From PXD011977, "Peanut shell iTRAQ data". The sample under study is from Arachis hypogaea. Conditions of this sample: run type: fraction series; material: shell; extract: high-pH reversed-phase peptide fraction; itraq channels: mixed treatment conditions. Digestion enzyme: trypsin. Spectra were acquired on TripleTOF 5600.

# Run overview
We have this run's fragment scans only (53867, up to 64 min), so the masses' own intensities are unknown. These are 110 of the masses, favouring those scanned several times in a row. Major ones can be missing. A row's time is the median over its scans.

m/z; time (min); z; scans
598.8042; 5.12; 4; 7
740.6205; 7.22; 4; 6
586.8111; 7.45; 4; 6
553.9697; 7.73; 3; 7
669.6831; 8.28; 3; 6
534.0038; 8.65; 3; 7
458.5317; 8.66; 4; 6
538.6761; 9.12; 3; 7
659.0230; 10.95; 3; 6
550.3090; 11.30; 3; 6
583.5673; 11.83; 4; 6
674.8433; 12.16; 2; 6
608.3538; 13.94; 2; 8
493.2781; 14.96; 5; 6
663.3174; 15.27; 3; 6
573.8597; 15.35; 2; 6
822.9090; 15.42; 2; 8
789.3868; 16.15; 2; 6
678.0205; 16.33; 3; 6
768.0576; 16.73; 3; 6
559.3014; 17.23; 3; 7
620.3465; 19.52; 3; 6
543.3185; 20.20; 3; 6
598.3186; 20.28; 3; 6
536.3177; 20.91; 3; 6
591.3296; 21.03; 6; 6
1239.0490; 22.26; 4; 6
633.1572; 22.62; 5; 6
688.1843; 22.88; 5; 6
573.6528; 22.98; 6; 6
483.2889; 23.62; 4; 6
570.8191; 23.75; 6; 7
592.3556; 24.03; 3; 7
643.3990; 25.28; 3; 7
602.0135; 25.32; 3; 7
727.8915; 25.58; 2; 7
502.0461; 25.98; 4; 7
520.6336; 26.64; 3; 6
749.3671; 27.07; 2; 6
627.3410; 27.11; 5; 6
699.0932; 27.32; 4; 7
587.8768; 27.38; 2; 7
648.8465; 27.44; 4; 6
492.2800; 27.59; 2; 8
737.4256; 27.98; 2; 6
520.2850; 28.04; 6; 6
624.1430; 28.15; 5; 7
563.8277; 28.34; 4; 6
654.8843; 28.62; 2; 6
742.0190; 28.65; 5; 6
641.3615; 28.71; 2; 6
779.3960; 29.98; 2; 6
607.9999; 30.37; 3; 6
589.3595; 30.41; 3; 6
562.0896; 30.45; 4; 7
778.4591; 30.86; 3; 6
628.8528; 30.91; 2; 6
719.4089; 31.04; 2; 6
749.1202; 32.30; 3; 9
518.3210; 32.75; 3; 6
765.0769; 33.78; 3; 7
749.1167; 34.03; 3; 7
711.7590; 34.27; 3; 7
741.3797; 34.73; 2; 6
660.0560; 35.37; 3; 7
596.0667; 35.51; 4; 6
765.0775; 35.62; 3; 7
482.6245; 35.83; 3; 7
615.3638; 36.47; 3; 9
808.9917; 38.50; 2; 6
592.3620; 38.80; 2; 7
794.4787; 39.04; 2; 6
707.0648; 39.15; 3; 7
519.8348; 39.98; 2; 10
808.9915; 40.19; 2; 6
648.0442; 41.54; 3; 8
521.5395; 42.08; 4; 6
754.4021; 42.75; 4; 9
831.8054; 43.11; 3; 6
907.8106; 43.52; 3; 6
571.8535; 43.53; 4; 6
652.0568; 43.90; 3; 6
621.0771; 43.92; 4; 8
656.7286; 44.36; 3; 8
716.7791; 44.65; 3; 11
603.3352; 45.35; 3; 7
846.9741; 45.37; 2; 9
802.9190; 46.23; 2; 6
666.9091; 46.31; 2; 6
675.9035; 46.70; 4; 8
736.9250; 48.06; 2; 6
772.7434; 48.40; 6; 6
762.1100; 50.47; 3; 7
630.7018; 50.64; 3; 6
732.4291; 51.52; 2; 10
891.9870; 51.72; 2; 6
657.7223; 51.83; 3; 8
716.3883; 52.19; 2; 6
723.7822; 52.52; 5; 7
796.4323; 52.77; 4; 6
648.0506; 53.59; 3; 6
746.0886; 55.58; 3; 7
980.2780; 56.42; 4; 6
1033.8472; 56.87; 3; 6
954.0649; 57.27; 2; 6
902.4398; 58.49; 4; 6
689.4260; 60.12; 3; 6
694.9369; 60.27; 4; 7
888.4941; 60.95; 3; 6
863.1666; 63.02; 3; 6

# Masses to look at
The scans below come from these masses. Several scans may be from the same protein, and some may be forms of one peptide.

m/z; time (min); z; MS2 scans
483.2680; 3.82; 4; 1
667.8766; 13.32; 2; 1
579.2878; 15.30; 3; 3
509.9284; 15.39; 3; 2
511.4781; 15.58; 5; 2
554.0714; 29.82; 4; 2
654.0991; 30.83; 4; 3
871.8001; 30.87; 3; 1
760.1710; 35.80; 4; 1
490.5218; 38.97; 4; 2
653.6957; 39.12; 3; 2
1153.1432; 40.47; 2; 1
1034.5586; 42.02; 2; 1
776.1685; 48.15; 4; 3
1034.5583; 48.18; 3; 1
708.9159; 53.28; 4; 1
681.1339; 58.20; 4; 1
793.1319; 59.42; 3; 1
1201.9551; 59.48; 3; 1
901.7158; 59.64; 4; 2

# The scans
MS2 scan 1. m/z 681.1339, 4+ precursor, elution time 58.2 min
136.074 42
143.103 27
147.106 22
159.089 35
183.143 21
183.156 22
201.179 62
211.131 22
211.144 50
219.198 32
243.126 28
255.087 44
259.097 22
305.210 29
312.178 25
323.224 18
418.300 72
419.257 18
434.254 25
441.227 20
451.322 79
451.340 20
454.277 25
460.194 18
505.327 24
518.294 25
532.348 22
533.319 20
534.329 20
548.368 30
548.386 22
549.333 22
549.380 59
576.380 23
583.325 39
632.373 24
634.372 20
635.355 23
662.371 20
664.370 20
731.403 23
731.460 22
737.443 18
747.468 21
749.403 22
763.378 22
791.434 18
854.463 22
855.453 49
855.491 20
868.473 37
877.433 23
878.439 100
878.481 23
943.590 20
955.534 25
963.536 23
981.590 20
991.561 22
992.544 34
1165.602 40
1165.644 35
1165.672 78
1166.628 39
Sequences that fit:
  [iTRAQ8plex]-LN[Deamidated]ESEIIEPLIPSILSNLEHR (prob. 0.85)
  another sequence or form (prob. 0.15)
Source protein: Coatomer subunit beta (Ahy_B09g094594, A0A444XBN7)
Annotation:
136.074 42 ?
143.103 27 ?
147.106 22 ?
159.089 35 ?
183.143 21 ?
183.156 22 ?
201.179 62 ?
211.131 22 ?
211.144 50 ?
219.198 32 ?
243.126 28 ?
255.087 44 ?
259.097 22 ?
305.210 29 ?
312.178 25 y2
323.224 18 ?
418.300 72 b1
419.257 18 ?
434.254 25 ?
441.227 20 y3
451.322 79 ?
451.340 20 ?
454.277 25 ?
460.194 18 ?
505.327 24 a2
518.294 25 ?
532.348 22 ?
533.319 20 b2
534.329 20 ?
548.368 30 ?
548.386 22 ?
549.333 22 ?
549.380 59 ?
576.380 23 ?
583.325 39 y10(2+)
632.373 24 ?
634.372 20 a3
635.355 23 ?
662.371 20 b3
664.370 20 ?
731.403 23 b4-18
731.460 22 ?
737.443 18 ?
747.468 21 ?
749.403 22 b4
763.378 22 ?
791.434 18 ?
854.463 22 ?
855.453 49 ?
855.491 20 ?
868.473 37 y7
877.433 23 ?
878.439 100 b5
878.481 23 ?
943.590 20 ?
955.534 25 ?
963.536 23 y8-18
981.590 20 ?
991.561 22 ?
992.544 34 ?
1165.602 40 ?
1165.644 35 y10
1165.672 78 ?
1166.628 39 ?

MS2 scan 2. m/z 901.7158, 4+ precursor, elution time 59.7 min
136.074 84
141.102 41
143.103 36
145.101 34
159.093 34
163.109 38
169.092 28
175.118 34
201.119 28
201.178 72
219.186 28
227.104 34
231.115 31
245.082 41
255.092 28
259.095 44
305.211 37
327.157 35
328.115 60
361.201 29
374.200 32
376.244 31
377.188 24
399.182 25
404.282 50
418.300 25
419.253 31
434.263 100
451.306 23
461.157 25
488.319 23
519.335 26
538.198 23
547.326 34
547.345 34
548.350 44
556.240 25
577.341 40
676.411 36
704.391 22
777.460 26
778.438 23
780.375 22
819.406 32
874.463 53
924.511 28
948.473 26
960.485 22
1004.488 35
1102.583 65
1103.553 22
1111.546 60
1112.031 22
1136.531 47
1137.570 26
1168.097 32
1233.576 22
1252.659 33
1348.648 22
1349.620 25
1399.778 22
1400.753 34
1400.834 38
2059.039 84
Sequences that fit:
  [iTRAQ8plex]-EIPDDLDPALYGFTEADLDREFFLGVWR (prob. 0.60)
  another sequence or form (prob. 0.40)
Source protein: 2-oxoglutarate dehydrogenase, mitochondrial (Ahy_A04g017206, A0A445DAA8), if the peptide is right
Annotation:
136.074 84 imm(Y)
141.102 41 ?
143.103 36 ?
145.101 34 ?
159.093 34 imm(W)
163.109 38 ?
169.092 28 ?
175.118 34 y1
201.119 28 ?
201.178 72 ?
219.186 28 ?
227.104 34 ?
231.115 31 ?
245.082 41 ?
255.092 28 ?
259.095 44 ?
305.211 37 ?
327.157 35 ?
328.115 60 ?
361.201 29 y2
374.200 32 ?
376.244 31 ?
377.188 24 ?
399.182 25 ?
404.282 50 ?
418.300 25 ?
419.253 31 ?
434.263 100 b1
451.306 23 ?
461.157 25 ?
488.319 23 ?
519.335 26 a2
538.198 23 ?
547.326 34 ?
547.345 34 b2
548.350 44 ?
556.240 25 ?
577.341 40 ?
676.411 36 ?
704.391 22 ?
777.460 26 y6
778.438 23 ?
780.375 22 ?
819.406 32 ?
874.463 53 b5
924.511 28 y7
948.473 26 ?
960.485 22 ?
1004.488 35 ?
1102.583 65 b7
1103.553 22 ?
1111.546 60 ?
1112.031 22 ?
1136.531 47 ?
1137.570 26 ?
1168.097 32 ?
1233.576 22 ?
1252.659 33 b9-18
1348.648 22 ?
1349.620 25 ?
1399.778 22 ?
1400.753 34 ?
1400.834 38 ?
2059.039 84 ?

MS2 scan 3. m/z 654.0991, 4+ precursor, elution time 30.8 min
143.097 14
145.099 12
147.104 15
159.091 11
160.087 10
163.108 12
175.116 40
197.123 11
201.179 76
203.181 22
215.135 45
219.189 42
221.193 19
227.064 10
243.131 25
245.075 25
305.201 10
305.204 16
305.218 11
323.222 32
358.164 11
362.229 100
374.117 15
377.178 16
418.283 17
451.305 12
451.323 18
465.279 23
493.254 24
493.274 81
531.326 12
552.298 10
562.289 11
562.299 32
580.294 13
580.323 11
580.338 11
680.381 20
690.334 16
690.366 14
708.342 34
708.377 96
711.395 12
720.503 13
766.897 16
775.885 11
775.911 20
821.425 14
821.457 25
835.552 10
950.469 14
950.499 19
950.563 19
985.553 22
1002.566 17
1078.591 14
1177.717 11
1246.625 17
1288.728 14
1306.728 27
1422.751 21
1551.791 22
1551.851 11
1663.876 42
Sequences that fit:
  [iTRAQ8plex]-GMSQLELEDEVQDDLK[iTRAQ8plex]R (prob. 0.99)
Source protein: Coatomer subunit beta (Ahy_B09g094594, A0A444XBN7)
Annotation:
143.097 14 ?
145.099 12 ?
147.104 15 ?
159.091 11 ?
160.087 10 ?
163.108 12 ?
175.116 40 y1
197.123 11 ?
201.179 76 ?
203.181 22 ?
215.135 45 ?
219.189 42 ?
221.193 19 ?
227.064 10 ?
243.131 25 ?
245.075 25 internal ED
305.201 10 ?
305.204 16 ?
305.218 11 ?
323.222 32 ?
358.164 11 internal LED
362.229 100 b1
374.117 15 internal EDE
377.178 16 ?
418.283 17 ?
451.305 12 ?
451.323 18 ?
465.279 23 a2
493.254 24 ?
493.274 81 b2
531.326 12 ?
552.298 10 ?
562.289 11 ?
562.299 32 b3-18
580.294 13 ?
580.323 11 ?
580.338 11 y7-18(2+)
680.381 20 ?
690.334 16 ?
690.366 14 b4-18
708.342 34 ?
708.377 96 b4
711.395 12 ?
720.503 13 y3
766.897 16 y10-18(2+)
775.885 11 ?
775.911 20 y10(2+)
821.425 14 ?
821.457 25 b5
835.552 10 ?
950.469 14 ?
950.499 19 b6
950.563 19 y5
985.553 22 ?
1002.566 17 ?
1078.591 14 ?
1177.717 11 ?
1246.625 17 ?
1288.728 14 y8-18
1306.728 27 y8
1422.751 21 ?
1551.791 22 ?
1551.851 11 ?
1663.876 42 y11

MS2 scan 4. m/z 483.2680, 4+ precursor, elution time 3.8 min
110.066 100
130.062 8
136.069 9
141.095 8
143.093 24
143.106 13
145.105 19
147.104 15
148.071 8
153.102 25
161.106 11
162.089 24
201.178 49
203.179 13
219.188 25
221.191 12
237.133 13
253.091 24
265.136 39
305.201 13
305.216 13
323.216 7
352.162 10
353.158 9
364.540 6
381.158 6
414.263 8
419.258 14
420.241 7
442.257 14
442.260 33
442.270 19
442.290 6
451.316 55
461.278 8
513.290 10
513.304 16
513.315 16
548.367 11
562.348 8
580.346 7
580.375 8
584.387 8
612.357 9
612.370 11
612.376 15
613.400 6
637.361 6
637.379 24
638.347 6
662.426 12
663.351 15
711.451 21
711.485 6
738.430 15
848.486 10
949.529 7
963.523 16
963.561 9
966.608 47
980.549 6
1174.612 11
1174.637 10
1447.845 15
Sequences that fit:
  [iTRAQ8plex]-HAVVHDQTTGEK[iTRAQ8plex] (prob. 0.99)
Source protein: 2-oxoglutarate dehydrogenase, mitochondrial (Ahy_A04g017206, A0A445DAA8)
Annotation:
110.066 100 ?
130.062 8 ?
136.069 9 ?
141.095 8 ?
143.093 24 ?
143.106 13 ?
145.105 19 ?
147.104 15 ?
148.071 8 ?
153.102 25 ?
161.106 11 ?
162.089 24 ?
201.178 49 ?
203.179 13 ?
219.188 25 ?
221.191 12 ?
237.133 13 ?
253.091 24 ?
265.136 39 ?
305.201 13 ?
305.216 13 ?
323.216 7 ?
352.162 10 internal VHD
353.158 9 ?
364.540 6 ?
381.158 6 ?
414.263 8 ?
419.258 14 ?
420.241 7 y5(2+)
442.257 14 ?
442.260 33 ?
442.270 19 b1
442.290 6 ?
451.316 55 y1
461.278 8 ?
513.290 10 ?
513.304 16 b2
513.315 16 ?
548.367 11 ?
562.348 8 y2-18
580.346 7 ?
580.375 8 ?
584.387 8 a3
612.357 9 ?
612.370 11 ?
612.376 15 b3
613.400 6 ?
637.361 6 ?
637.379 24 y3
638.347 6 b9-18(2+)
662.426 12 ?
663.351 15 ?
711.451 21 b4
711.485 6 ?
738.430 15 y4
848.486 10 ?
949.529 7 y6-18
963.523 16 b6
963.561 9 ?
966.608 47 ?
980.549 6 ?
1174.612 11 ?
1174.637 10 b8-18
1447.845 15 ?

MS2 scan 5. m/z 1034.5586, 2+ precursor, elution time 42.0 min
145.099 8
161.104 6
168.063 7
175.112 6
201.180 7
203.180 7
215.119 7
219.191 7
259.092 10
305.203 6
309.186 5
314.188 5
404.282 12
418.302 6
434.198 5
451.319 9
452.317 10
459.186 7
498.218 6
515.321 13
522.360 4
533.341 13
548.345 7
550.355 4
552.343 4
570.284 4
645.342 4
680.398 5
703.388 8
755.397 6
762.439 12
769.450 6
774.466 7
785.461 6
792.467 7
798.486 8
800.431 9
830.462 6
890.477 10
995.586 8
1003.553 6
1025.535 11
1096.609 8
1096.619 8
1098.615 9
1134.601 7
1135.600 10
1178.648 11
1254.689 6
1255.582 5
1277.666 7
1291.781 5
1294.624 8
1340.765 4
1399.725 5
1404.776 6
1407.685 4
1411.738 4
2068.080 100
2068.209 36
Sequences that fit:
  [iTRAQ8plex]-VEQLC[Carbamidomethyl]PFPYDLVQR (prob. 0.90)
Source protein: 2-oxoglutarate dehydrogenase, mitochondrial (Ahy_A04g017206, A0A445DAA8)
Annotation:
145.099 8 ?
161.104 6 ?
168.063 7 ?
175.112 6 ?
201.180 7 ?
203.180 7 ?
215.119 7 ?
219.191 7 ?
259.092 10 ?
305.203 6 ?
309.186 5 ?
314.188 5 ?
404.282 12 b1
418.302 6 ?
434.198 5 ?
451.319 9 ?
452.317 10 ?
459.186 7 ?
498.218 6 ?
515.321 13 y4
522.360 4 ?
533.341 13 ?
548.345 7 ?
550.355 4 ?
552.343 4 ?
570.284 4 ?
645.342 4 ?
680.398 5 ?
703.388 8 ?
755.397 6 ?
762.439 12 ?
769.450 6 ?
774.466 7 b4
785.461 6 ?
792.467 7 ?
798.486 8 ?
800.431 9 ?
830.462 6 ?
890.477 10 y7
995.586 8 ?
1003.553 6 ?
1025.535 11 precursor-18(2+)
1096.609 8 ?
1096.619 8 ?
1098.615 9 ?
1134.601 7 y9
1135.600 10 ?
1178.648 11 ?
1254.689 6 ?
1255.582 5 ?
1277.666 7 ?
1291.781 5 ?
1294.624 8 y10
1340.765 4 ?
1399.725 5 ?
1404.776 6 ?
1407.685 4 y11
1411.738 4 ?
2068.080 100 precursor
2068.209 36 ?

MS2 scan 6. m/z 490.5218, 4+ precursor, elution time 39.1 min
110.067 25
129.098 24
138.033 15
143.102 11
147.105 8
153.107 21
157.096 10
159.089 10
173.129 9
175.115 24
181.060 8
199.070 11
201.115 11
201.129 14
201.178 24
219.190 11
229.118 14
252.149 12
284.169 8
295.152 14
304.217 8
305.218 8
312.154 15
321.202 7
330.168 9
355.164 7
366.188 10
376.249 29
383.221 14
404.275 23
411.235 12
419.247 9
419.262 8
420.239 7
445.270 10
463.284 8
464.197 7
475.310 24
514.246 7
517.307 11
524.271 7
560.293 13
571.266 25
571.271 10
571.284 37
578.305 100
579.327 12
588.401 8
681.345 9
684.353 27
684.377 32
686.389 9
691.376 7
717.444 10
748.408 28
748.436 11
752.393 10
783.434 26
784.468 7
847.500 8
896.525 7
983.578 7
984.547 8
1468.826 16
Sequences that fit:
  [iTRAQ8plex]-ASDLGVESIVIGMAHR (prob. 0.99)
Source protein: 2-oxoglutarate dehydrogenase, mitochondrial (Ahy_A04g017206, A0A445DAA8)
Annotation:
110.067 25 ?
129.098 24 ?
138.033 15 ?
143.102 11 ?
147.105 8 ?
153.107 21 ?
157.096 10 ?
159.089 10 ?
173.129 9 ?
175.115 24 y1
181.060 8 ?
199.070 11 ?
201.115 11 ?
201.129 14 ?
201.178 24 ?
219.190 11 ?
229.118 14 ?
252.149 12 ?
284.169 8 ?
295.152 14 y2-17
304.217 8 ?
305.218 8 ?
312.154 15 ?
321.202 7 ?
330.168 9 ?
355.164 7 ?
366.188 10 y3-17
376.249 29 b1
383.221 14 y3
404.275 23 ?
411.235 12 ?
419.247 9 ?
419.262 8 ?
420.239 7 ?
445.270 10 b2-18
463.284 8 b2
464.197 7 ?
475.310 24 ?
514.246 7 y4
517.307 11 ?
524.271 7 ?
560.293 13 b3-18
571.266 25 ?
571.271 10 y5
571.284 37 ?
578.305 100 b3
579.327 12 ?
588.401 8 ?
681.345 9 ?
684.353 27 y6
684.377 32 ?
686.389 9 ?
691.376 7 y13(2+)
717.444 10 ?
748.408 28 b5
748.436 11 ?
752.393 10 ?
783.434 26 y7
784.468 7 ?
847.500 8 ?
896.525 7 y8
983.578 7 ?
984.547 8 ?
1468.826 16 ?

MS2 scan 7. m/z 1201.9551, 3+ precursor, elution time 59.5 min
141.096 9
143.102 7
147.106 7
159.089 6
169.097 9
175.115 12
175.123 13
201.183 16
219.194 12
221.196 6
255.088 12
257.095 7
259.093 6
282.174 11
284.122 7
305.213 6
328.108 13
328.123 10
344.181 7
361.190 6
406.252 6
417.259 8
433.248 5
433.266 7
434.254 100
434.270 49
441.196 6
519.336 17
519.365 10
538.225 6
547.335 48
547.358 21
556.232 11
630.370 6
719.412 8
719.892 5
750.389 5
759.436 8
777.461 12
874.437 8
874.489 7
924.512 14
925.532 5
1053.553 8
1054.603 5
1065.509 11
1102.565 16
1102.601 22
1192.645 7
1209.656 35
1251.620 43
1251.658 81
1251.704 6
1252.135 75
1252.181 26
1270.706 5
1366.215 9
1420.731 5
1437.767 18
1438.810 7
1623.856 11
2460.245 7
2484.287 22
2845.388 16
Sequences that fit:
  [iTRAQ8plex]-EIPDDLDPALYGFTEADLDREFFLGVWR (prob. 0.90)
Source protein: 2-oxoglutarate dehydrogenase, mitochondrial (Ahy_A04g017206, A0A445DAA8)
Annotation:
141.096 9 ?
143.102 7 ?
147.106 7 ?
159.089 6 imm(W)
169.097 9 ?
175.115 12 ?
175.123 13 ?
201.183 16 ?
219.194 12 ?
221.196 6 ?
255.088 12 ?
257.095 7 ?
259.093 6 ?
282.174 11 ?
284.122 7 ?
305.213 6 tag ion
328.108 13 ?
328.123 10 ?
344.181 7 ?
361.190 6 ?
406.252 6 ?
417.259 8 ?
433.248 5 ?
433.266 7 ?
434.254 100 b1
434.270 49 ?
441.196 6 internal IPDD
519.336 17 a2
519.365 10 ?
538.225 6 ?
547.335 48 b2
547.358 21 ?
556.232 11 ?
630.370 6 y5
719.412 8 ?
719.892 5 ?
750.389 5 ?
759.436 8 ?
777.461 12 ?
874.437 8 b5
874.489 7 ?
924.512 14 y7
925.532 5 ?
1053.553 8 y8
1054.603 5 ?
1065.509 11 ?
1102.565 16 b7
1102.601 22 ?
1192.645 7 y9-17
1209.656 35 y9
1251.620 43 y21(2+)
1251.658 81 ?
1251.704 6 ?
1252.135 75 ?
1252.181 26 ?
1270.706 5 ?
1366.215 9 ?
1420.731 5 y11-17
1437.767 18 y11
1438.810 7 ?
1623.856 11 y13
2460.245 7 ?
2484.287 22 ?
2845.388 16 y24

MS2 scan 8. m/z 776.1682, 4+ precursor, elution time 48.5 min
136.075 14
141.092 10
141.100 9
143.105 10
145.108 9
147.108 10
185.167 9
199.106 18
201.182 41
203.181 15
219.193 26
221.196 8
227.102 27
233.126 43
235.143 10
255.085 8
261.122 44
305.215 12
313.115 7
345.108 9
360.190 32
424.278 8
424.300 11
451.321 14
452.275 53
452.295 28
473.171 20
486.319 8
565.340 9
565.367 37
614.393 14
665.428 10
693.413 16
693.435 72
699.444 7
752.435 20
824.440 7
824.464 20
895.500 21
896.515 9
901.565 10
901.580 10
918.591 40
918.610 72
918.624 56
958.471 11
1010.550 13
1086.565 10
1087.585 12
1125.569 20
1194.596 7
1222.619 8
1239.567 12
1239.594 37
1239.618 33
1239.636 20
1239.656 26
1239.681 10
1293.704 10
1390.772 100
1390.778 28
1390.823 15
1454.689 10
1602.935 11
Sequences that fit:
  [iTRAQ8plex]-FLQMADDNPYVIPEMDPTLRK[iTRAQ8plex] (prob. 0.99)
Source protein: 2-oxoglutarate dehydrogenase, mitochondrial (Ahy_A04g017206, A0A445DAA8)
Annotation:
136.075 14 imm(Y)
141.092 10 ?
141.100 9 ?
143.105 10 ?
145.108 9 ?
147.108 10 ?
185.167 9 ?
199.106 18 ?
201.182 41 ?
203.181 15 ?
219.193 26 ?
221.196 8 ?
227.102 27 ?
233.126 43 ?
235.143 10 ?
255.085 8 ?
261.122 44 ?
305.215 12 tag ion
313.115 7 ?
345.108 9 ?
360.190 32 internal PYV
424.278 8 a1
424.300 11 ?
451.321 14 y1
452.275 53 b1
452.295 28 ?
473.171 20 internal PEMD
486.319 8 ?
565.340 9 ?
565.367 37 b2
614.393 14 ?
665.428 10 a3
693.413 16 b3
693.435 72 ?
699.444 7 ?
752.435 20 y10(2+)
824.440 7 ?
824.464 20 b4
895.500 21 b5
896.515 9 ?
901.565 10 ?
901.580 10 y5-17
918.591 40 ?
918.610 72 y5
918.624 56 ?
958.471 11 ?
1010.550 13 ?
1086.565 10 ?
1087.585 12 ?
1125.569 20 b7
1194.596 7 ?
1222.619 8 ?
1239.567 12 ?
1239.594 37 b8
1239.618 33 ?
1239.636 20 ?
1239.656 26 ?
1239.681 10 ?
1293.704 10 y8
1390.772 100 y9
1390.778 28 ?
1390.823 15 ?
1454.689 10 ?
1602.935 11 y11

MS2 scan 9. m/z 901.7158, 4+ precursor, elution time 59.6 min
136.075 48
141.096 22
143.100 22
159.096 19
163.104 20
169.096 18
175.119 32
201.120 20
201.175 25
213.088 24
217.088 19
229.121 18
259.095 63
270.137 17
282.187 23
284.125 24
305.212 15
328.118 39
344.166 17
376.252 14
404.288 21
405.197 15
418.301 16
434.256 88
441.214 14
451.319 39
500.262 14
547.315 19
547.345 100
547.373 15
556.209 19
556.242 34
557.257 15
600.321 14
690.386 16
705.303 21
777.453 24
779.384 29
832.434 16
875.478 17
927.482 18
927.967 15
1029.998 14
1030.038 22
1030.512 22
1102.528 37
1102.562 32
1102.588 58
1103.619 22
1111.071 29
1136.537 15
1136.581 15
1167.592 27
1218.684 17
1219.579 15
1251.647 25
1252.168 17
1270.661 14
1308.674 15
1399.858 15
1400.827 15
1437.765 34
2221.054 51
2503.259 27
The same neutral mass as scan 7, at another charge and at about the same time. Shared peaks include scan 7's b1, b2, b7, y11 and y21(2+).
Sequences that fit:
  [iTRAQ8plex]-EIPDDLDPALYGFTEADLDREFFLGVWR (prob. 0.90)
Source protein: 2-oxoglutarate dehydrogenase, mitochondrial (Ahy_A04g017206, A0A445DAA8)
Annotation:
136.075 48 imm(Y)
141.096 22 ?
143.100 22 ?
159.096 19 imm(W)
163.104 20 ?
169.096 18 ?
175.119 32 y1
201.120 20 ?
201.175 25 ?
213.088 24 ?
217.088 19 ?
229.121 18 ?
259.095 63 ?
270.137 17 ?
282.187 23 ?
284.125 24 internal DPA
305.212 15 tag ion
328.118 39 internal PDD
344.166 17 y2-17
376.252 14 ?
404.288 21 ?
405.197 15 ?
418.301 16 ?
434.256 88 b1
441.214 14 ?
451.319 39 ?
500.262 14 y4-17
547.315 19 ?
547.345 100 b2
547.373 15 ?
556.209 19 ?
556.242 34 ?
557.257 15 ?
600.321 14 ?
690.386 16 ?
705.303 21 ?
777.453 24 y6
779.384 29 ?
832.434 16 ?
875.478 17 ?
927.482 18 y15(2+)
927.967 15 ?
1029.998 14 ?
1030.038 22 ?
1030.512 22 ?
1102.528 37 y18-17(2+)
1102.562 32 b7
1102.588 58 ?
1103.619 22 ?
1111.071 29 ?
1136.537 15 ?
1136.581 15 ?
1167.592 27 y19(2+)
1218.684 17 ?
1219.579 15 ?
1251.647 25 y21(2+)
1252.168 17 ?
1270.661 14 b9
1308.674 15 ?
1399.858 15 ?
1400.827 15 ?
1437.765 34 y11
2221.054 51 y18
2503.259 27 ?

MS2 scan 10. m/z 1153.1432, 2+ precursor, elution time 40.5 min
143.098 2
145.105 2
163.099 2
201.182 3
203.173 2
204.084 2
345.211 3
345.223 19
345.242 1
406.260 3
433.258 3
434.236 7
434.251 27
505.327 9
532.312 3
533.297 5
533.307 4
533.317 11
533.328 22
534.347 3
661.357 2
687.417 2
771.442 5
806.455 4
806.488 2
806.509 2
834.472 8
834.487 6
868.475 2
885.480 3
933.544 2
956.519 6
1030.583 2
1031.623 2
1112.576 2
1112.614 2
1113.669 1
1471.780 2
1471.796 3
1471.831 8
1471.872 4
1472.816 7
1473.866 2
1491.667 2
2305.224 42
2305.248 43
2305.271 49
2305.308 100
Sequences that fit:
  [iTRAQ8plex]-EVPGFPVYGVANPTIDGIR (prob. 0.99)
Source protein: Paladin (Ahy_B06g080845, A0A444YJC2)
Annotation:
143.098 2 ?
145.105 2 ?
163.099 2 ?
201.182 3 ?
203.173 2 ?
204.084 2 ?
345.211 3 ?
345.223 19 y3
345.242 1 ?
406.260 3 a1
433.258 3 ?
434.236 7 ?
434.251 27 b1
505.327 9 a2
532.312 3 ?
533.297 5 ?
533.307 4 ?
533.317 11 ?
533.328 22 b2
534.347 3 ?
661.357 2 ?
687.417 2 ?
771.442 5 y7
806.455 4 ?
806.488 2 ?
806.509 2 ?
834.472 8 b5
834.487 6 ?
868.475 2 ?
885.480 3 y8
933.544 2 ?
956.519 6 y9
1030.583 2 b7
1031.623 2 ?
1112.576 2 ?
1112.614 2 y11
1113.669 1 ?
1471.780 2 ?
1471.796 3 y14
1471.831 8 ?
1471.872 4 ?
1472.816 7 ?
1473.866 2 ?
1491.667 2 ?
2305.224 42 ?
2305.248 43 precursor
2305.271 49 ?
2305.308 100 ?

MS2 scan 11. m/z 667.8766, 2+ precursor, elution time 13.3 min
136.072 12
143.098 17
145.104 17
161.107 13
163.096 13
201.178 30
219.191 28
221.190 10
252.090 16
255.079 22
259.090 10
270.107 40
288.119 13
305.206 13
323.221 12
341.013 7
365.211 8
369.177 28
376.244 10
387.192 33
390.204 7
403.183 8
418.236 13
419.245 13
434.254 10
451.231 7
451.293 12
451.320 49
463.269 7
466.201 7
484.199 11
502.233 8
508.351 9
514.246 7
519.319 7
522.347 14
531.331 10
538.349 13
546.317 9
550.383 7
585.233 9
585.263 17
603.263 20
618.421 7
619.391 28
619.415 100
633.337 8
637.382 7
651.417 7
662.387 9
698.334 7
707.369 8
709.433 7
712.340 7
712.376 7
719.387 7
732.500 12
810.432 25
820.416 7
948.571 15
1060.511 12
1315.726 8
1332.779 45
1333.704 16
Sequences that fit:
  [Acetyl]-GSTVDTLPAK[iTRAQ8plex] (prob. 0.99)
Source protein: Protein CHROMATIN REMODELING (Ahy_A08g040625, A0A445C0E9)
Annotation:
136.072 12 ?
143.098 17 ?
145.104 17 ?
161.107 13 ?
163.096 13 ?
201.178 30 ?
219.191 28 ?
221.190 10 ?
252.090 16 ?
255.079 22 ?
259.090 10 ?
270.107 40 b3-18
288.119 13 b3
305.206 13 ?
323.221 12 ?
341.013 7 ?
365.211 8 ?
369.177 28 b4-18
376.244 10 ?
387.192 33 b4
390.204 7 ?
403.183 8 internal STVD
418.236 13 ?
419.245 13 ?
434.254 10 ?
451.231 7 ?
451.293 12 ?
451.320 49 y1
463.269 7 ?
466.201 7 ?
484.199 11 b5-18
502.233 8 ?
508.351 9 ?
514.246 7 ?
519.319 7 ?
522.347 14 y2
531.331 10 ?
538.349 13 ?
546.317 9 ?
550.383 7 ?
585.233 9 ?
585.263 17 ?
603.263 20 b6
618.421 7 ?
619.391 28 ?
619.415 100 y3
633.337 8 ?
637.382 7 ?
651.417 7 ?
662.387 9 ?
698.334 7 b7-18
707.369 8 ?
709.433 7 ?
712.340 7 ?
712.376 7 ?
719.387 7 ?
732.500 12 y4
810.432 25 ?
820.416 7 ?
948.571 15 y6
1060.511 12 ?
1315.726 8 ?
1332.779 45 ?
1333.704 16 ?

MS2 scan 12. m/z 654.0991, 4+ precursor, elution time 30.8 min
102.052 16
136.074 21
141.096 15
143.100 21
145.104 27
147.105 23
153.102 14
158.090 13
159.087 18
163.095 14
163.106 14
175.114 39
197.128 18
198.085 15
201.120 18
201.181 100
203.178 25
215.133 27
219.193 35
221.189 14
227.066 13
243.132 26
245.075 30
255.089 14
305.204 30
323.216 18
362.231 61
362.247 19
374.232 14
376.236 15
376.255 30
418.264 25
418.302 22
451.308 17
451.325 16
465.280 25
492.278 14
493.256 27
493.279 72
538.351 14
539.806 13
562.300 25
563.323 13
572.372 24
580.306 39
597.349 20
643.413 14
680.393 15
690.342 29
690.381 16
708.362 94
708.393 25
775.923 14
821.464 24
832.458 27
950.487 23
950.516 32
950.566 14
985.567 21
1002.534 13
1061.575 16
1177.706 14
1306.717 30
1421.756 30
Same precursor as scan 3 and at about the same time. The peaks in common include scan 3's b1, b2, b4, b5, b6, y5 and y8.
Sequences that fit:
  [iTRAQ8plex]-GMSQLELEDEVQDDLK[iTRAQ8plex]R (prob. 0.99)
Source protein: Coatomer subunit beta (Ahy_B09g094594, A0A444XBN7)
Annotation:
102.052 16 ?
136.074 21 ?
141.096 15 ?
143.100 21 ?
145.104 27 ?
147.105 23 ?
153.102 14 ?
158.090 13 y1-17
159.087 18 ?
163.095 14 ?
163.106 14 ?
175.114 39 ?
197.128 18 ?
198.085 15 ?
201.120 18 ?
201.181 100 ?
203.178 25 ?
215.133 27 ?
219.193 35 ?
221.189 14 ?
227.066 13 ?
243.132 26 ?
245.075 30 ?
255.089 14 ?
305.204 30 ?
323.216 18 ?
362.231 61 b1
362.247 19 ?
374.232 14 ?
376.236 15 ?
376.255 30 ?
418.264 25 y4(2+)
418.302 22 ?
451.308 17 ?
451.325 16 ?
465.280 25 a2
492.278 14 ?
493.256 27 ?
493.279 72 b2
538.351 14 ?
539.806 13 y6(2+)
562.300 25 b3-18
563.323 13 ?
572.372 24 ?
580.306 39 b3
597.349 20 ?
643.413 14 ?
680.393 15 ?
690.342 29 b4-18
690.381 16 ?
708.362 94 b4
708.393 25 ?
775.923 14 ?
821.464 24 b5
832.458 27 y11(2+)
950.487 23 b6
950.516 32 ?
950.566 14 y5
985.567 21 ?
1002.534 13 ?
1061.575 16 y6-17
1177.706 14 y7
1306.717 30 y8
1421.756 30 y9

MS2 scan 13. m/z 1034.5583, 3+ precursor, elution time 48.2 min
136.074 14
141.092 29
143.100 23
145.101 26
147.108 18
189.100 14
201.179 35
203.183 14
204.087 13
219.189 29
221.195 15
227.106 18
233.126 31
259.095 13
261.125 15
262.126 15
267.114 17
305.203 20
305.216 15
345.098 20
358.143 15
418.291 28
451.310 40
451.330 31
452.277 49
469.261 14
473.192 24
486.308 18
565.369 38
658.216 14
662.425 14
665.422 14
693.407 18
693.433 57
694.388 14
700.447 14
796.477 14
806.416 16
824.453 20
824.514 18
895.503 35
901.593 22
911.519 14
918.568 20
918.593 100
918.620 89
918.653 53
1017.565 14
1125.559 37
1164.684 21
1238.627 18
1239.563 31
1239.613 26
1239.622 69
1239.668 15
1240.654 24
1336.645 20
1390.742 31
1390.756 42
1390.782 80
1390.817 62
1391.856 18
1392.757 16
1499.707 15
The same neutral mass as scan 8, at another charge and at about the same time. Shared peaks include that scan's b2, b4, b5, b7, b8, y1, y5 and y9.
Sequences that fit:
  [iTRAQ8plex]-FLQMADDNPYVIPEMDPTLRK[iTRAQ8plex] (prob. 0.99)
Source protein: 2-oxoglutarate dehydrogenase, mitochondrial (Ahy_A04g017206, A0A445DAA8)
Annotation:
136.074 14 imm(Y)
141.092 29 ?
143.100 23 ?
145.101 26 ?
147.108 18 ?
189.100 14 ?
201.179 35 ?
203.183 14 ?
204.087 13 ?
219.189 29 ?
221.195 15 ?
227.106 18 ?
233.126 31 ?
259.095 13 ?
261.125 15 ?
262.126 15 ?
267.114 17 ?
305.203 20 ?
305.216 15 ?
345.098 20 ?
358.143 15 internal PEM
418.291 28 ?
451.310 40 y1
451.330 31 ?
452.277 49 b1
469.261 14 ?
473.192 24 ?
486.308 18 ?
565.369 38 b2
658.216 14 ?
662.425 14 ?
665.422 14 a3
693.407 18 ?
693.433 57 b3
694.388 14 ?
700.447 14 ?
796.477 14 ?
806.416 16 ?
824.453 20 b4
824.514 18 ?
895.503 35 b5
901.593 22 y5-17
911.519 14 ?
918.568 20 ?
918.593 100 y5
918.620 89 ?
918.653 53 ?
1017.565 14 ?
1125.559 37 b7
1164.684 21 y7
1238.627 18 ?
1239.563 31 ?
1239.613 26 b8
1239.622 69 ?
1239.668 15 ?
1240.654 24 ?
1336.645 20 b9
1390.742 31 ?
1390.756 42 y9
1390.782 80 ?
1390.817 62 ?
1391.856 18 ?
1392.757 16 ?
1499.707 15 b10

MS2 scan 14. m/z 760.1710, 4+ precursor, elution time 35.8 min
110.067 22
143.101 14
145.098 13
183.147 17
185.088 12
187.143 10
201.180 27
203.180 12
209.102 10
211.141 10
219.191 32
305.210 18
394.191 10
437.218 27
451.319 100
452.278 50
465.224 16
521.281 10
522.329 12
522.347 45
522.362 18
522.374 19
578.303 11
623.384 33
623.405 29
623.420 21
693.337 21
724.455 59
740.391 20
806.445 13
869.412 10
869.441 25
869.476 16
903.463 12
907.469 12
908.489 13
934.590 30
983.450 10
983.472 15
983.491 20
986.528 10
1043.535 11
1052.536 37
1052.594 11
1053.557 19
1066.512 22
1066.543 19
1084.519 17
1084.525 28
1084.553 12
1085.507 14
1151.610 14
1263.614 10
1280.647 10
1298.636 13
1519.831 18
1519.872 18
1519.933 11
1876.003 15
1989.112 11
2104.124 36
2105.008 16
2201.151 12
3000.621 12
Sequences that fit:
  [iTRAQ8plex]-FSSNENTLTLGAQHALDPLTTAK[iTRAQ8plex] (prob. 0.99)
Source protein: Mitochondrial outer membrane protein porin (Ahy_B04g073346, A0A444ZQB7)
Annotation:
110.067 22 ?
143.101 14 ?
145.098 13 ?
183.147 17 ?
185.088 12 ?
187.143 10 ?
201.180 27 ?
203.180 12 ?
209.102 10 ?
211.141 10 ?
219.191 32 ?
305.210 18 ?
394.191 10 ?
437.218 27 internal HALD
451.319 100 y1
452.278 50 b1
465.224 16 ?
521.281 10 ?
522.329 12 ?
522.347 45 ?
522.362 18 y2
522.374 19 ?
578.303 11 ?
623.384 33 ?
623.405 29 y3
623.420 21 ?
693.337 21 ?
724.455 59 y4
740.391 20 b4
806.445 13 ?
869.412 10 ?
869.441 25 b5
869.476 16 ?
903.463 12 ?
907.469 12 ?
908.489 13 ?
934.590 30 y6
983.450 10 ?
983.472 15 b6
983.491 20 ?
986.528 10 ?
1043.535 11 b17-18(2+)
1052.536 37 b17(2+)
1052.594 11 ?
1053.557 19 ?
1066.512 22 b7-18
1066.543 19 ?
1084.519 17 b7
1084.525 28 ?
1084.553 12 ?
1085.507 14 ?
1151.610 14 ?
1263.614 10 ?
1280.647 10 b9-18
1298.636 13 b9
1519.831 18 ?
1519.872 18 ?
1519.933 11 ?
1876.003 15 ?
1989.112 11 ?
2104.124 36 ?
2105.008 16 ?
2201.151 12 b18
3000.621 12 ?

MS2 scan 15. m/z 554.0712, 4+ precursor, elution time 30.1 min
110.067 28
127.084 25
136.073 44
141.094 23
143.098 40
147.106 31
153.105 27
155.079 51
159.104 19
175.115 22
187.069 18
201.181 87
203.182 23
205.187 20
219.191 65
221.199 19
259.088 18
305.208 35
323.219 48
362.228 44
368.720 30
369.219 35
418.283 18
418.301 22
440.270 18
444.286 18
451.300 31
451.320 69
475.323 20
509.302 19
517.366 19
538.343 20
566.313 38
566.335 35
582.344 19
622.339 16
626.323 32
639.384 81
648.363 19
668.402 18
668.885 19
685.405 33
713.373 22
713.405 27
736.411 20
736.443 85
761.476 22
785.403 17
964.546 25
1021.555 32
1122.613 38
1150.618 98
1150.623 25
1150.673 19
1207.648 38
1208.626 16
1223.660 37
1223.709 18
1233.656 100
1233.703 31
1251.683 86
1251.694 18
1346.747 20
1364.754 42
Sequences that fit:
  [iTRAQ8plex]-RFGLEGGETLIPGMK[iTRAQ8plex] (prob. 0.99)
Source protein: 2-oxoglutarate dehydrogenase, mitochondrial (Ahy_A04g017206, A0A445DAA8)
Annotation:
110.067 28 ?
127.084 25 ?
136.073 44 ?
141.094 23 ?
143.098 40 ?
147.106 31 ?
153.105 27 ?
155.079 51 ?
159.104 19 ?
175.115 22 ?
187.069 18 ?
201.181 87 ?
203.182 23 ?
205.187 20 ?
219.191 65 ?
221.199 19 ?
259.088 18 ?
305.208 35 ?
323.219 48 ?
362.228 44 ?
368.720 30 y4(2+)
369.219 35 ?
418.283 18 ?
418.301 22 ?
440.270 18 ?
444.286 18 ?
451.300 31 ?
451.320 69 y1
475.323 20 ?
509.302 19 ?
517.366 19 ?
538.343 20 ?
566.313 38 ?
566.335 35 ?
582.344 19 ?
622.339 16 ?
626.323 32 b9(2+)
639.384 81 y3
648.363 19 ?
668.402 18 ?
668.885 19 ?
685.405 33 ?
713.373 22 ?
713.405 27 ?
736.411 20 ?
736.443 85 y4
761.476 22 b4-17
785.403 17 ?
964.546 25 b6
1021.555 32 b7
1122.613 38 ?
1150.618 98 b8
1150.623 25 ?
1150.673 19 ?
1207.648 38 ?
1208.626 16 ?
1223.660 37 ?
1223.709 18 ?
1233.656 100 b9-18
1233.703 31 ?
1251.683 86 b9
1251.694 18 ?
1346.747 20 b10-18
1364.754 42 b10

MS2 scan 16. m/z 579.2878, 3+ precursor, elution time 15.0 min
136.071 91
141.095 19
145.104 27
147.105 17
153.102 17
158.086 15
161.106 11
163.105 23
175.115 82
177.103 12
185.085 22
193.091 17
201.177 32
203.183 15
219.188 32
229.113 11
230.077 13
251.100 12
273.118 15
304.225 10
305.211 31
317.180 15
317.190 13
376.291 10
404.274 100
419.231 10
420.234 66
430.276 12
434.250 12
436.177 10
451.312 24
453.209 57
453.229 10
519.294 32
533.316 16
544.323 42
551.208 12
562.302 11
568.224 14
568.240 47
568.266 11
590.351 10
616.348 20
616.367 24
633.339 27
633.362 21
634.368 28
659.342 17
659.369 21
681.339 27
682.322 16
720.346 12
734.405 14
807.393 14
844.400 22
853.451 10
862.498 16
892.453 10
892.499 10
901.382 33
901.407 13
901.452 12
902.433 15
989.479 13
Sequences that fit:
  [iTRAQ8plex]-VNN[Deamidated]TTGYIDYDR (prob. 0.65)
  [iTRAQ8plex]-VN[Deamidated]NTTGYIDYDR (prob. 0.35)
Source protein: Serine hydroxymethyltransferase (Ahy_B03g061764, A0A444ZRW6)
Annotation (top candidate):
136.071 91 ?
141.095 19 ?
145.104 27 ?
147.105 17 ?
153.102 17 ?
158.086 15 ?
161.106 11 ?
163.105 23 ?
175.115 82 ?
177.103 12 ?
185.085 22 ?
193.091 17 ?
201.177 32 ?
203.183 15 ?
219.188 32 ?
229.113 11 ?
230.077 13 ?
251.100 12 ?
273.118 15 y2-17
304.225 10 ?
305.211 31 tag ion
317.180 15 ?
317.190 13 ?
376.291 10 a1
404.274 100 b1
419.231 10 ?
420.234 66 ?
430.276 12 ?
434.250 12 ?
436.177 10 y3-17
451.312 24 ?
453.209 57 y3
453.229 10 ?
519.294 32 ?
533.316 16 ?
544.323 42 ?
551.208 12 y4-17
562.302 11 ?
568.224 14 ?
568.240 47 y4
568.266 11 ?
590.351 10 ?
616.348 20 ?
616.367 24 ?
633.339 27 ?
633.362 21 b3
634.368 28 ?
659.342 17 ?
659.369 21 ?
681.339 27 ?
682.322 16 ?
720.346 12 ?
734.405 14 b4
807.393 14 ?
844.400 22 y6
853.451 10 ?
862.498 16 ?
892.453 10 b6
892.499 10 ?
901.382 33 ?
901.407 13 y7
901.452 12 ?
902.433 15 ?
989.479 13 ?

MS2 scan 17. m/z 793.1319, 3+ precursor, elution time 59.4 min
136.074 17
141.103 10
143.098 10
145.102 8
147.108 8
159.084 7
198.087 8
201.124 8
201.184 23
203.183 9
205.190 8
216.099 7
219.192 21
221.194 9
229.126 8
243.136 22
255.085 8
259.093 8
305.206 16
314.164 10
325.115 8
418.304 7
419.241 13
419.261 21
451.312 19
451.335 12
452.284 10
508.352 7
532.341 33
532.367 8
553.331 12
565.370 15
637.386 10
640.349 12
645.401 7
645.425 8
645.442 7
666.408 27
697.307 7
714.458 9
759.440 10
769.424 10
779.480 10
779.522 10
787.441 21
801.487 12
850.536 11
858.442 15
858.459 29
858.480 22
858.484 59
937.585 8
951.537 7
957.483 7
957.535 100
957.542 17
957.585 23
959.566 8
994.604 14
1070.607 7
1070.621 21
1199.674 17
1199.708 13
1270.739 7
Sequences that fit:
  [iTRAQ8plex]-FTSFAVIEALGSALTNK[iTRAQ8plex] (prob. 0.99)
Source protein: Serine hydroxymethyltransferase (Ahy_B03g061764, A0A444ZRW6)
Annotation:
136.074 17 ?
141.103 10 ?
143.098 10 ?
145.102 8 ?
147.108 8 ?
159.084 7 ?
198.087 8 internal GSA-18
201.124 8 ?
201.184 23 ?
203.183 9 ?
205.190 8 ?
216.099 7 internal GSA
219.192 21 ?
221.194 9 ?
229.126 8 ?
243.136 22 ?
255.085 8 ?
259.093 8 ?
305.206 16 ?
314.164 10 ?
325.115 8 ?
418.304 7 ?
419.241 13 ?
419.261 21 ?
451.312 19 y1
451.335 12 ?
452.284 10 b1
508.352 7 ?
532.341 33 ?
532.367 8 ?
553.331 12 b2
565.370 15 y2
637.386 10 ?
640.349 12 b3
645.401 7 ?
645.425 8 ?
645.442 7 ?
666.408 27 y3
697.307 7 ?
714.458 9 ?
759.440 10 a4
769.424 10 b4-18
779.480 10 y4
779.522 10 ?
787.441 21 b4
801.487 12 ?
850.536 11 y5
858.442 15 ?
858.459 29 b5
858.480 22 ?
858.484 59 ?
937.585 8 ?
951.537 7 ?
957.483 7 ?
957.535 100 b6
957.542 17 ?
957.585 23 ?
959.566 8 ?
994.604 14 ?
1070.607 7 ?
1070.621 21 b7
1199.674 17 b8
1199.708 13 ?
1270.739 7 ?

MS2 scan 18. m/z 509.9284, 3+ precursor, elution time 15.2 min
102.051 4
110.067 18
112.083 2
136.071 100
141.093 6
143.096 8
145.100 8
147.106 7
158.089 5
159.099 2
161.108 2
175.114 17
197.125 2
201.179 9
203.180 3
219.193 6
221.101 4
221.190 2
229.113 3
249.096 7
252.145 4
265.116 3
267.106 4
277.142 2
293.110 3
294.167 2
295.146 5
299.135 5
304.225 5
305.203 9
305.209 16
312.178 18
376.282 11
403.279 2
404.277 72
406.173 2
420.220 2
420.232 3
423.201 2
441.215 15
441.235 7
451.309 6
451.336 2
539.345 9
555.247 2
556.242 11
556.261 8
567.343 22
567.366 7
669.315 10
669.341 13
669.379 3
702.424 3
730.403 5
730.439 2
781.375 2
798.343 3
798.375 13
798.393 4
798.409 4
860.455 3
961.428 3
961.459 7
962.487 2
Sequences that fit:
  [iTRAQ8plex]-VYYELDEHR (prob. 0.99)
Source protein: 2-oxoglutarate dehydrogenase, mitochondrial (Ahy_A04g017206, A0A445DAA8)
Annotation:
102.051 4 ?
110.067 18 ?
112.083 2 ?
136.071 100 ?
141.093 6 ?
143.096 8 ?
145.100 8 ?
147.106 7 ?
158.089 5 y1-17
159.099 2 ?
161.108 2 ?
175.114 17 ?
197.125 2 ?
201.179 9 ?
203.180 3 ?
219.193 6 ?
221.101 4 ?
221.190 2 ?
229.113 3 ?
249.096 7 ?
252.145 4 ?
265.116 3 ?
267.106 4 ?
277.142 2 ?
293.110 3 ?
294.167 2 y2-18
295.146 5 y2-17
299.135 5 ?
304.225 5 ?
305.203 9 ?
305.209 16 tag ion
312.178 18 y2
376.282 11 a1
403.279 2 ?
404.277 72 b1
406.173 2 ?
420.220 2 ?
420.232 3 ?
423.201 2 y3-18
441.215 15 y3
441.235 7 ?
451.309 6 ?
451.336 2 ?
539.345 9 a2
555.247 2 ?
556.242 11 y4
556.261 8 ?
567.343 22 b2
567.366 7 ?
669.315 10 ?
669.341 13 y5
669.379 3 ?
702.424 3 a3
730.403 5 b3
730.439 2 ?
781.375 2 ?
798.343 3 ?
798.375 13 y6
798.393 4 ?
798.409 4 ?
860.455 3 ?
961.428 3 y7
961.459 7 ?
962.487 2 ?

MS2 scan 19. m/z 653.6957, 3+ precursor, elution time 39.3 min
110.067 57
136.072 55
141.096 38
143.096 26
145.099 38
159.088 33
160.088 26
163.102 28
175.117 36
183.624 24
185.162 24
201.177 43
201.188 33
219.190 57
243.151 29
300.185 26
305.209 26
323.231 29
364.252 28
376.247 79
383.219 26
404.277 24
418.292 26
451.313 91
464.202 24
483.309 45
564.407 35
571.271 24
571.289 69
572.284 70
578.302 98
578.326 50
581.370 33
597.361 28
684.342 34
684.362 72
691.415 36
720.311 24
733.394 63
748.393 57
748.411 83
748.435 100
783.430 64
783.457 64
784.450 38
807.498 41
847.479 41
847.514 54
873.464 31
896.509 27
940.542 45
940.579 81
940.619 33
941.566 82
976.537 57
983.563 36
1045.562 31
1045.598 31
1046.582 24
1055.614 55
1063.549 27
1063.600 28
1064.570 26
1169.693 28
The same neutral mass as scan 6, at another charge and at about the same time. The peaks in common include that scan's b3, b5, y1, y3, y5, y6, y7 and y8.
Sequences that fit:
  [iTRAQ8plex]-ASDLGVESIVIGMAHR (prob. 0.99)
Source protein: 2-oxoglutarate dehydrogenase, mitochondrial (Ahy_A04g017206, A0A445DAA8)
Annotation:
110.067 57 ?
136.072 55 ?
141.096 38 ?
143.096 26 ?
145.099 38 ?
159.088 33 ?
160.088 26 ?
163.102 28 ?
175.117 36 y1
183.624 24 ?
185.162 24 ?
201.177 43 ?
201.188 33 ?
219.190 57 ?
243.151 29 ?
300.185 26 ?
305.209 26 tag ion
323.231 29 ?
364.252 28 ?
376.247 79 b1
383.219 26 y3
404.277 24 ?
418.292 26 ?
451.313 91 ?
464.202 24 ?
483.309 45 ?
564.407 35 ?
571.271 24 y5
571.289 69 ?
572.284 70 ?
578.302 98 b3
578.326 50 ?
581.370 33 ?
597.361 28 ?
684.342 34 ?
684.362 72 y6
691.415 36 ?
720.311 24 ?
733.394 63 ?
748.393 57 ?
748.411 83 b5
748.435 100 ?
783.430 64 y7
783.457 64 ?
784.450 38 ?
807.498 41 ?
847.479 41 b6
847.514 54 ?
873.464 31 ?
896.509 27 y8
940.542 45 ?
940.579 81 ?
940.619 33 ?
941.566 82 ?
976.537 57 b7
983.563 36 y9
1045.562 31 b8-18
1045.598 31 ?
1046.582 24 ?
1055.614 55 ?
1063.549 27 b8
1063.600 28 ?
1064.570 26 ?
1169.693 28 ?

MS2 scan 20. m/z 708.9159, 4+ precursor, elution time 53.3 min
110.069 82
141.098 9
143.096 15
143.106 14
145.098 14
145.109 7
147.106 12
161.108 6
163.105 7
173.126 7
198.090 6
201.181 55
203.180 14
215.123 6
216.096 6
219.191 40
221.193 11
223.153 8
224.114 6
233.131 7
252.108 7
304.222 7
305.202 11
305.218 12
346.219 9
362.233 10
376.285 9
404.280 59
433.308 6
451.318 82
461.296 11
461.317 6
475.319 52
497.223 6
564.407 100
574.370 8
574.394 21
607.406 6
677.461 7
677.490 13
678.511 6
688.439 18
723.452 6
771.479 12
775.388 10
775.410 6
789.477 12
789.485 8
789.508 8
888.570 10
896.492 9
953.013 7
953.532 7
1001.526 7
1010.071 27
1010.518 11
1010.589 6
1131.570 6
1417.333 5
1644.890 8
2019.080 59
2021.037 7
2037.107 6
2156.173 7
Sequences that fit:
  [iTRAQ8plex]-VAVNTVIQDERDFLNHIIK[iTRAQ8plex] (prob. 0.99)
Source protein: Coatomer subunit beta (Ahy_B09g094594, A0A444XBN7)
Annotation:
110.069 82 imm(H)
141.098 9 ?
143.096 15 ?
143.106 14 ?
145.098 14 ?
145.109 7 ?
147.106 12 ?
161.108 6 ?
163.105 7 ?
173.126 7 ?
198.090 6 ?
201.181 55 ?
203.180 14 ?
215.123 6 ?
216.096 6 ?
219.191 40 ?
221.193 11 ?
223.153 8 ?
224.114 6 internal NH-28
233.131 7 ?
252.108 7 internal NH
304.222 7 ?
305.202 11 ?
305.218 12 ?
346.219 9 ?
362.233 10 ?
376.285 9 a1
404.280 59 b1
433.308 6 y1-18
451.318 82 y1
461.296 11 ?
461.317 6 ?
475.319 52 b2
497.223 6 ?
564.407 100 y2
574.370 8 ?
574.394 21 b3
607.406 6 ?
677.461 7 ?
677.490 13 y3
678.511 6 ?
688.439 18 b4
723.452 6 ?
771.479 12 b5-18
775.388 10 ?
775.410 6 ?
789.477 12 b5
789.485 8 ?
789.508 8 ?
888.570 10 ?
896.492 9 b13(2+)
953.013 7 b14(2+)
953.532 7 ?
1001.526 7 b15-17(2+)
1010.071 27 ?
1010.518 11 ?
1010.589 6 ?
1131.570 6 ?
1417.333 5 ?
1644.890 8 b12
2019.080 59 b15
2021.037 7 ?
2037.107 6 ?
2156.173 7 b16

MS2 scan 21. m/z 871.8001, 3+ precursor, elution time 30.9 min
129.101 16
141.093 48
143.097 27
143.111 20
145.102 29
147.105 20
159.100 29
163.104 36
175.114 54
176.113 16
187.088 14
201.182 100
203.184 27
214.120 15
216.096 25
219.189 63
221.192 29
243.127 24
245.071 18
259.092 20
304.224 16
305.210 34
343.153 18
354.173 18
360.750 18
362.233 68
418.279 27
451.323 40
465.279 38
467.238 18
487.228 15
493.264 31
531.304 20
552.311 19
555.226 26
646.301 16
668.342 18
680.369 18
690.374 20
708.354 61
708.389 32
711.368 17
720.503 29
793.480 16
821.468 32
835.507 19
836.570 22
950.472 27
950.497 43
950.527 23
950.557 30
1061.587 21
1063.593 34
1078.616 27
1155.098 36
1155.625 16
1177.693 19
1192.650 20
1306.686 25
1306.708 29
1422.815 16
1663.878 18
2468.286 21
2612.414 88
Same neutral mass as scan 3, at another charge and at about the same time. Recurring here: scan 3's b1, b6, y3, y5, y8 and y11.
Sequences that fit:
  [iTRAQ8plex]-GMSQLELEDEVQDDLK[iTRAQ8plex]R (prob. 0.99)
Source protein: Coatomer subunit beta (Ahy_B09g094594, A0A444XBN7)
Annotation:
129.101 16 ?
141.093 48 ?
143.097 27 ?
143.111 20 ?
145.102 29 ?
147.105 20 ?
159.100 29 ?
163.104 36 ?
175.114 54 ?
176.113 16 ?
187.088 14 ?
201.182 100 ?
203.184 27 ?
214.120 15 ?
216.096 25 ?
219.189 63 ?
221.192 29 ?
243.127 24 ?
245.071 18 ?
259.092 20 ?
304.224 16 ?
305.210 34 tag ion
343.153 18 ?
354.173 18 ?
360.750 18 y3(2+)
362.233 68 b1
418.279 27 ?
451.323 40 ?
465.279 38 a2
467.238 18 ?
487.228 15 ?
493.264 31 ?
531.304 20 y6-17(2+)
552.311 19 a3
555.226 26 ?
646.301 16 ?
668.342 18 ?
680.369 18 a4
690.374 20 ?
708.354 61 b4
708.389 32 ?
711.368 17 y9(2+)
720.503 29 y3
793.480 16 ?
821.468 32 ?
835.507 19 ?
836.570 22 ?
950.472 27 ?
950.497 43 b6
950.527 23 ?
950.557 30 y5
1061.587 21 y6-17
1063.593 34 b7
1078.616 27 y6
1155.098 36 ?
1155.625 16 ?
1177.693 19 y7
1192.650 20 ?
1306.686 25 ?
1306.708 29 y8
1422.815 16 ?
1663.878 18 y11
2468.286 21 ?
2612.414 88 ?

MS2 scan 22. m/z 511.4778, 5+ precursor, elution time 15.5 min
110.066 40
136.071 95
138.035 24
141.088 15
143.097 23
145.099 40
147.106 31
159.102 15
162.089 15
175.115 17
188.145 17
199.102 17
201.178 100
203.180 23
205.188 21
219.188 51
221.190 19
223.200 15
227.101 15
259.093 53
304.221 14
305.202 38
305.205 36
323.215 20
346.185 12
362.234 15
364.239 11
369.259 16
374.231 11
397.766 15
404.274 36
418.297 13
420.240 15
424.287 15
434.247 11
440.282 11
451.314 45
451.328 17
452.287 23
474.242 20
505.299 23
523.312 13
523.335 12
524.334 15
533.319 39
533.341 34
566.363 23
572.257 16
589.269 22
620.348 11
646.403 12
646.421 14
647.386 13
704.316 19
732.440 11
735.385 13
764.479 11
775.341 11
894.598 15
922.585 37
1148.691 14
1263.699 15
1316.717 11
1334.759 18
Sequences that fit:
  [iTRAQ8plex]-K[iTRAQ8plex]GQPEN[Deamidated]AVYDFEDK[iTRAQ8plex] (prob. 0.45)
  another sequence or form (prob. 0.55)
Source protein: Serine hydroxymethyltransferase (Ahy_B03g061764, A0A444ZRW6), if the peptide is right
Annotation:
110.066 40 ?
136.071 95 ?
138.035 24 ?
141.088 15 ?
143.097 23 ?
145.099 40 ?
147.106 31 ?
159.102 15 ?
162.089 15 ?
175.115 17 ?
188.145 17 ?
199.102 17 ?
201.178 100 ?
203.180 23 ?
205.188 21 ?
219.188 51 ?
221.190 19 ?
223.200 15 ?
227.101 15 ?
259.093 53 ?
304.221 14 ?
305.202 38 ?
305.205 36 ?
323.215 20 ?
346.185 12 ?
362.234 15 ?
364.239 11 ?
369.259 16 b1(2+)
374.231 11 ?
397.766 15 b2(2+)
404.274 36 ?
418.297 13 ?
420.240 15 ?
424.287 15 ?
434.247 11 ?
440.282 11 ?
451.314 45 y1
451.328 17 ?
452.287 23 ?
474.242 20 ?
505.299 23 ?
523.312 13 ?
523.335 12 ?
524.334 15 ?
533.319 39 ?
533.341 34 ?
566.363 23 ?
572.257 16 ?
589.269 22 ?
620.348 11 ?
646.403 12 ?
646.421 14 ?
647.386 13 ?
704.316 19 ?
732.440 11 ?
735.385 13 ?
764.479 11 ?
775.341 11 ?
894.598 15 a3
922.585 37 b3
1148.691 14 b5
1263.699 15 b6
1316.717 11 b7-18
1334.759 18 b7

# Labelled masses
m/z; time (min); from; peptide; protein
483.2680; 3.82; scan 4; [iTRAQ8plex]-HAVVHDQTTGEK[iTRAQ8plex]; 2-oxoglutarate dehydrogenase, mitochondrial (A0A445DAA8)
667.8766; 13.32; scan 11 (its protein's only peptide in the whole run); [Acetyl]-GSTVDTLPAK[iTRAQ8plex]; Protein CHROMATIN REMODELING (A0A445C0E9) (rests on one peptide)
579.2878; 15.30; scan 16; [iTRAQ8plex]-VNN[Deamidated]TTGYIDYDR (site uncertain); Serine hydroxymethyltransferase (A0A444ZRW6)
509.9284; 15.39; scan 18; [iTRAQ8plex]-VYYELDEHR; 2-oxoglutarate dehydrogenase, mitochondrial (A0A445DAA8)
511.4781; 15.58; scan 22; [iTRAQ8plex]-K[iTRAQ8plex]GQPEN[Deamidated]AVYDFEDK[iTRAQ8plex] (only a guess); Serine hydroxymethyltransferase (A0A444ZRW6), if the peptide is right
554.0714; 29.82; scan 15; [iTRAQ8plex]-RFGLEGGETLIPGMK[iTRAQ8plex]; 2-oxoglutarate dehydrogenase, mitochondrial (A0A445DAA8)
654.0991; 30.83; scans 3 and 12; [iTRAQ8plex]-GMSQLELEDEVQDDLK[iTRAQ8plex]R; Coatomer subunit beta (A0A444XBN7)
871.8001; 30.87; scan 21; [iTRAQ8plex]-GMSQLELEDEVQDDLK[iTRAQ8plex]R; Coatomer subunit beta (A0A444XBN7)
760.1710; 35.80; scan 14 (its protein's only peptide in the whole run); [iTRAQ8plex]-FSSNENTLTLGAQHALDPLTTAK[iTRAQ8plex]; Mitochondrial outer membrane protein porin (A0A444ZQB7) (rests on one peptide)
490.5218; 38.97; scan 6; [iTRAQ8plex]-ASDLGVESIVIGMAHR; 2-oxoglutarate dehydrogenase, mitochondrial (A0A445DAA8)
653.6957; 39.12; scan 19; [iTRAQ8plex]-ASDLGVESIVIGMAHR; 2-oxoglutarate dehydrogenase, mitochondrial (A0A445DAA8)
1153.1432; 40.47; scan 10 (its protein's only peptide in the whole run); [iTRAQ8plex]-EVPGFPVYGVANPTIDGIR; Paladin (A0A444YJC2) (rests on one peptide)
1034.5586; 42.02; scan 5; [iTRAQ8plex]-VEQLC[Carbamidomethyl]PFPYDLVQR; 2-oxoglutarate dehydrogenase, mitochondrial (A0A445DAA8)
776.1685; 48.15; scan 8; [iTRAQ8plex]-FLQMADDNPYVIPEMDPTLRK[iTRAQ8plex]; 2-oxoglutarate dehydrogenase, mitochondrial (A0A445DAA8)
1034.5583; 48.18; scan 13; [iTRAQ8plex]-FLQMADDNPYVIPEMDPTLRK[iTRAQ8plex]; 2-oxoglutarate dehydrogenase, mitochondrial (A0A445DAA8)
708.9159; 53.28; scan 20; [iTRAQ8plex]-VAVNTVIQDERDFLNHIIK[iTRAQ8plex]; Coatomer subunit beta (A0A444XBN7)
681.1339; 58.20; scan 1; [iTRAQ8plex]-LN[Deamidated]ESEIIEPLIPSILSNLEHR; Coatomer subunit beta (A0A444XBN7)
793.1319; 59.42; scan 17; [iTRAQ8plex]-FTSFAVIEALGSALTNK[iTRAQ8plex]; Serine hydroxymethyltransferase (A0A444ZRW6)
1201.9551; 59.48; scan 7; [iTRAQ8plex]-EIPDDLDPALYGFTEADLDREFFLGVWR; 2-oxoglutarate dehydrogenase, mitochondrial (A0A445DAA8)
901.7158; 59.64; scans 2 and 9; [iTRAQ8plex]-EIPDDLDPALYGFTEADLDREFFLGVWR; 2-oxoglutarate dehydrogenase, mitochondrial (A0A445DAA8)

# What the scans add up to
- Scans 1, 3, 12, 20 and 21: 3 peptides of Coatomer subunit beta (Ahy_B09g094594, A0A444XBN7). These scans cover residues 123-143, 685-701 and 881-899 of its 976 residues.
- Scans 4, 5, 6, 7, 8, 9, 13, 15, 18 and 19: 7 peptides of 2-oxoglutarate dehydrogenase, mitochondrial (Ahy_A04g017206, A0A445DAA8). These scans cover residues 156-183, 271-285, 291-306, 681-692, 793-813, 911-919 and 932-945 of its 1030 residues. Scan 2 may belong here too.
- Scans 16 and 17: 2 peptides of Serine hydroxymethyltransferase (Ahy_B03g061764, A0A444ZRW6). These scans cover residues 42-58 and 161-172 of its 474 residues. Scan 22 may belong here too.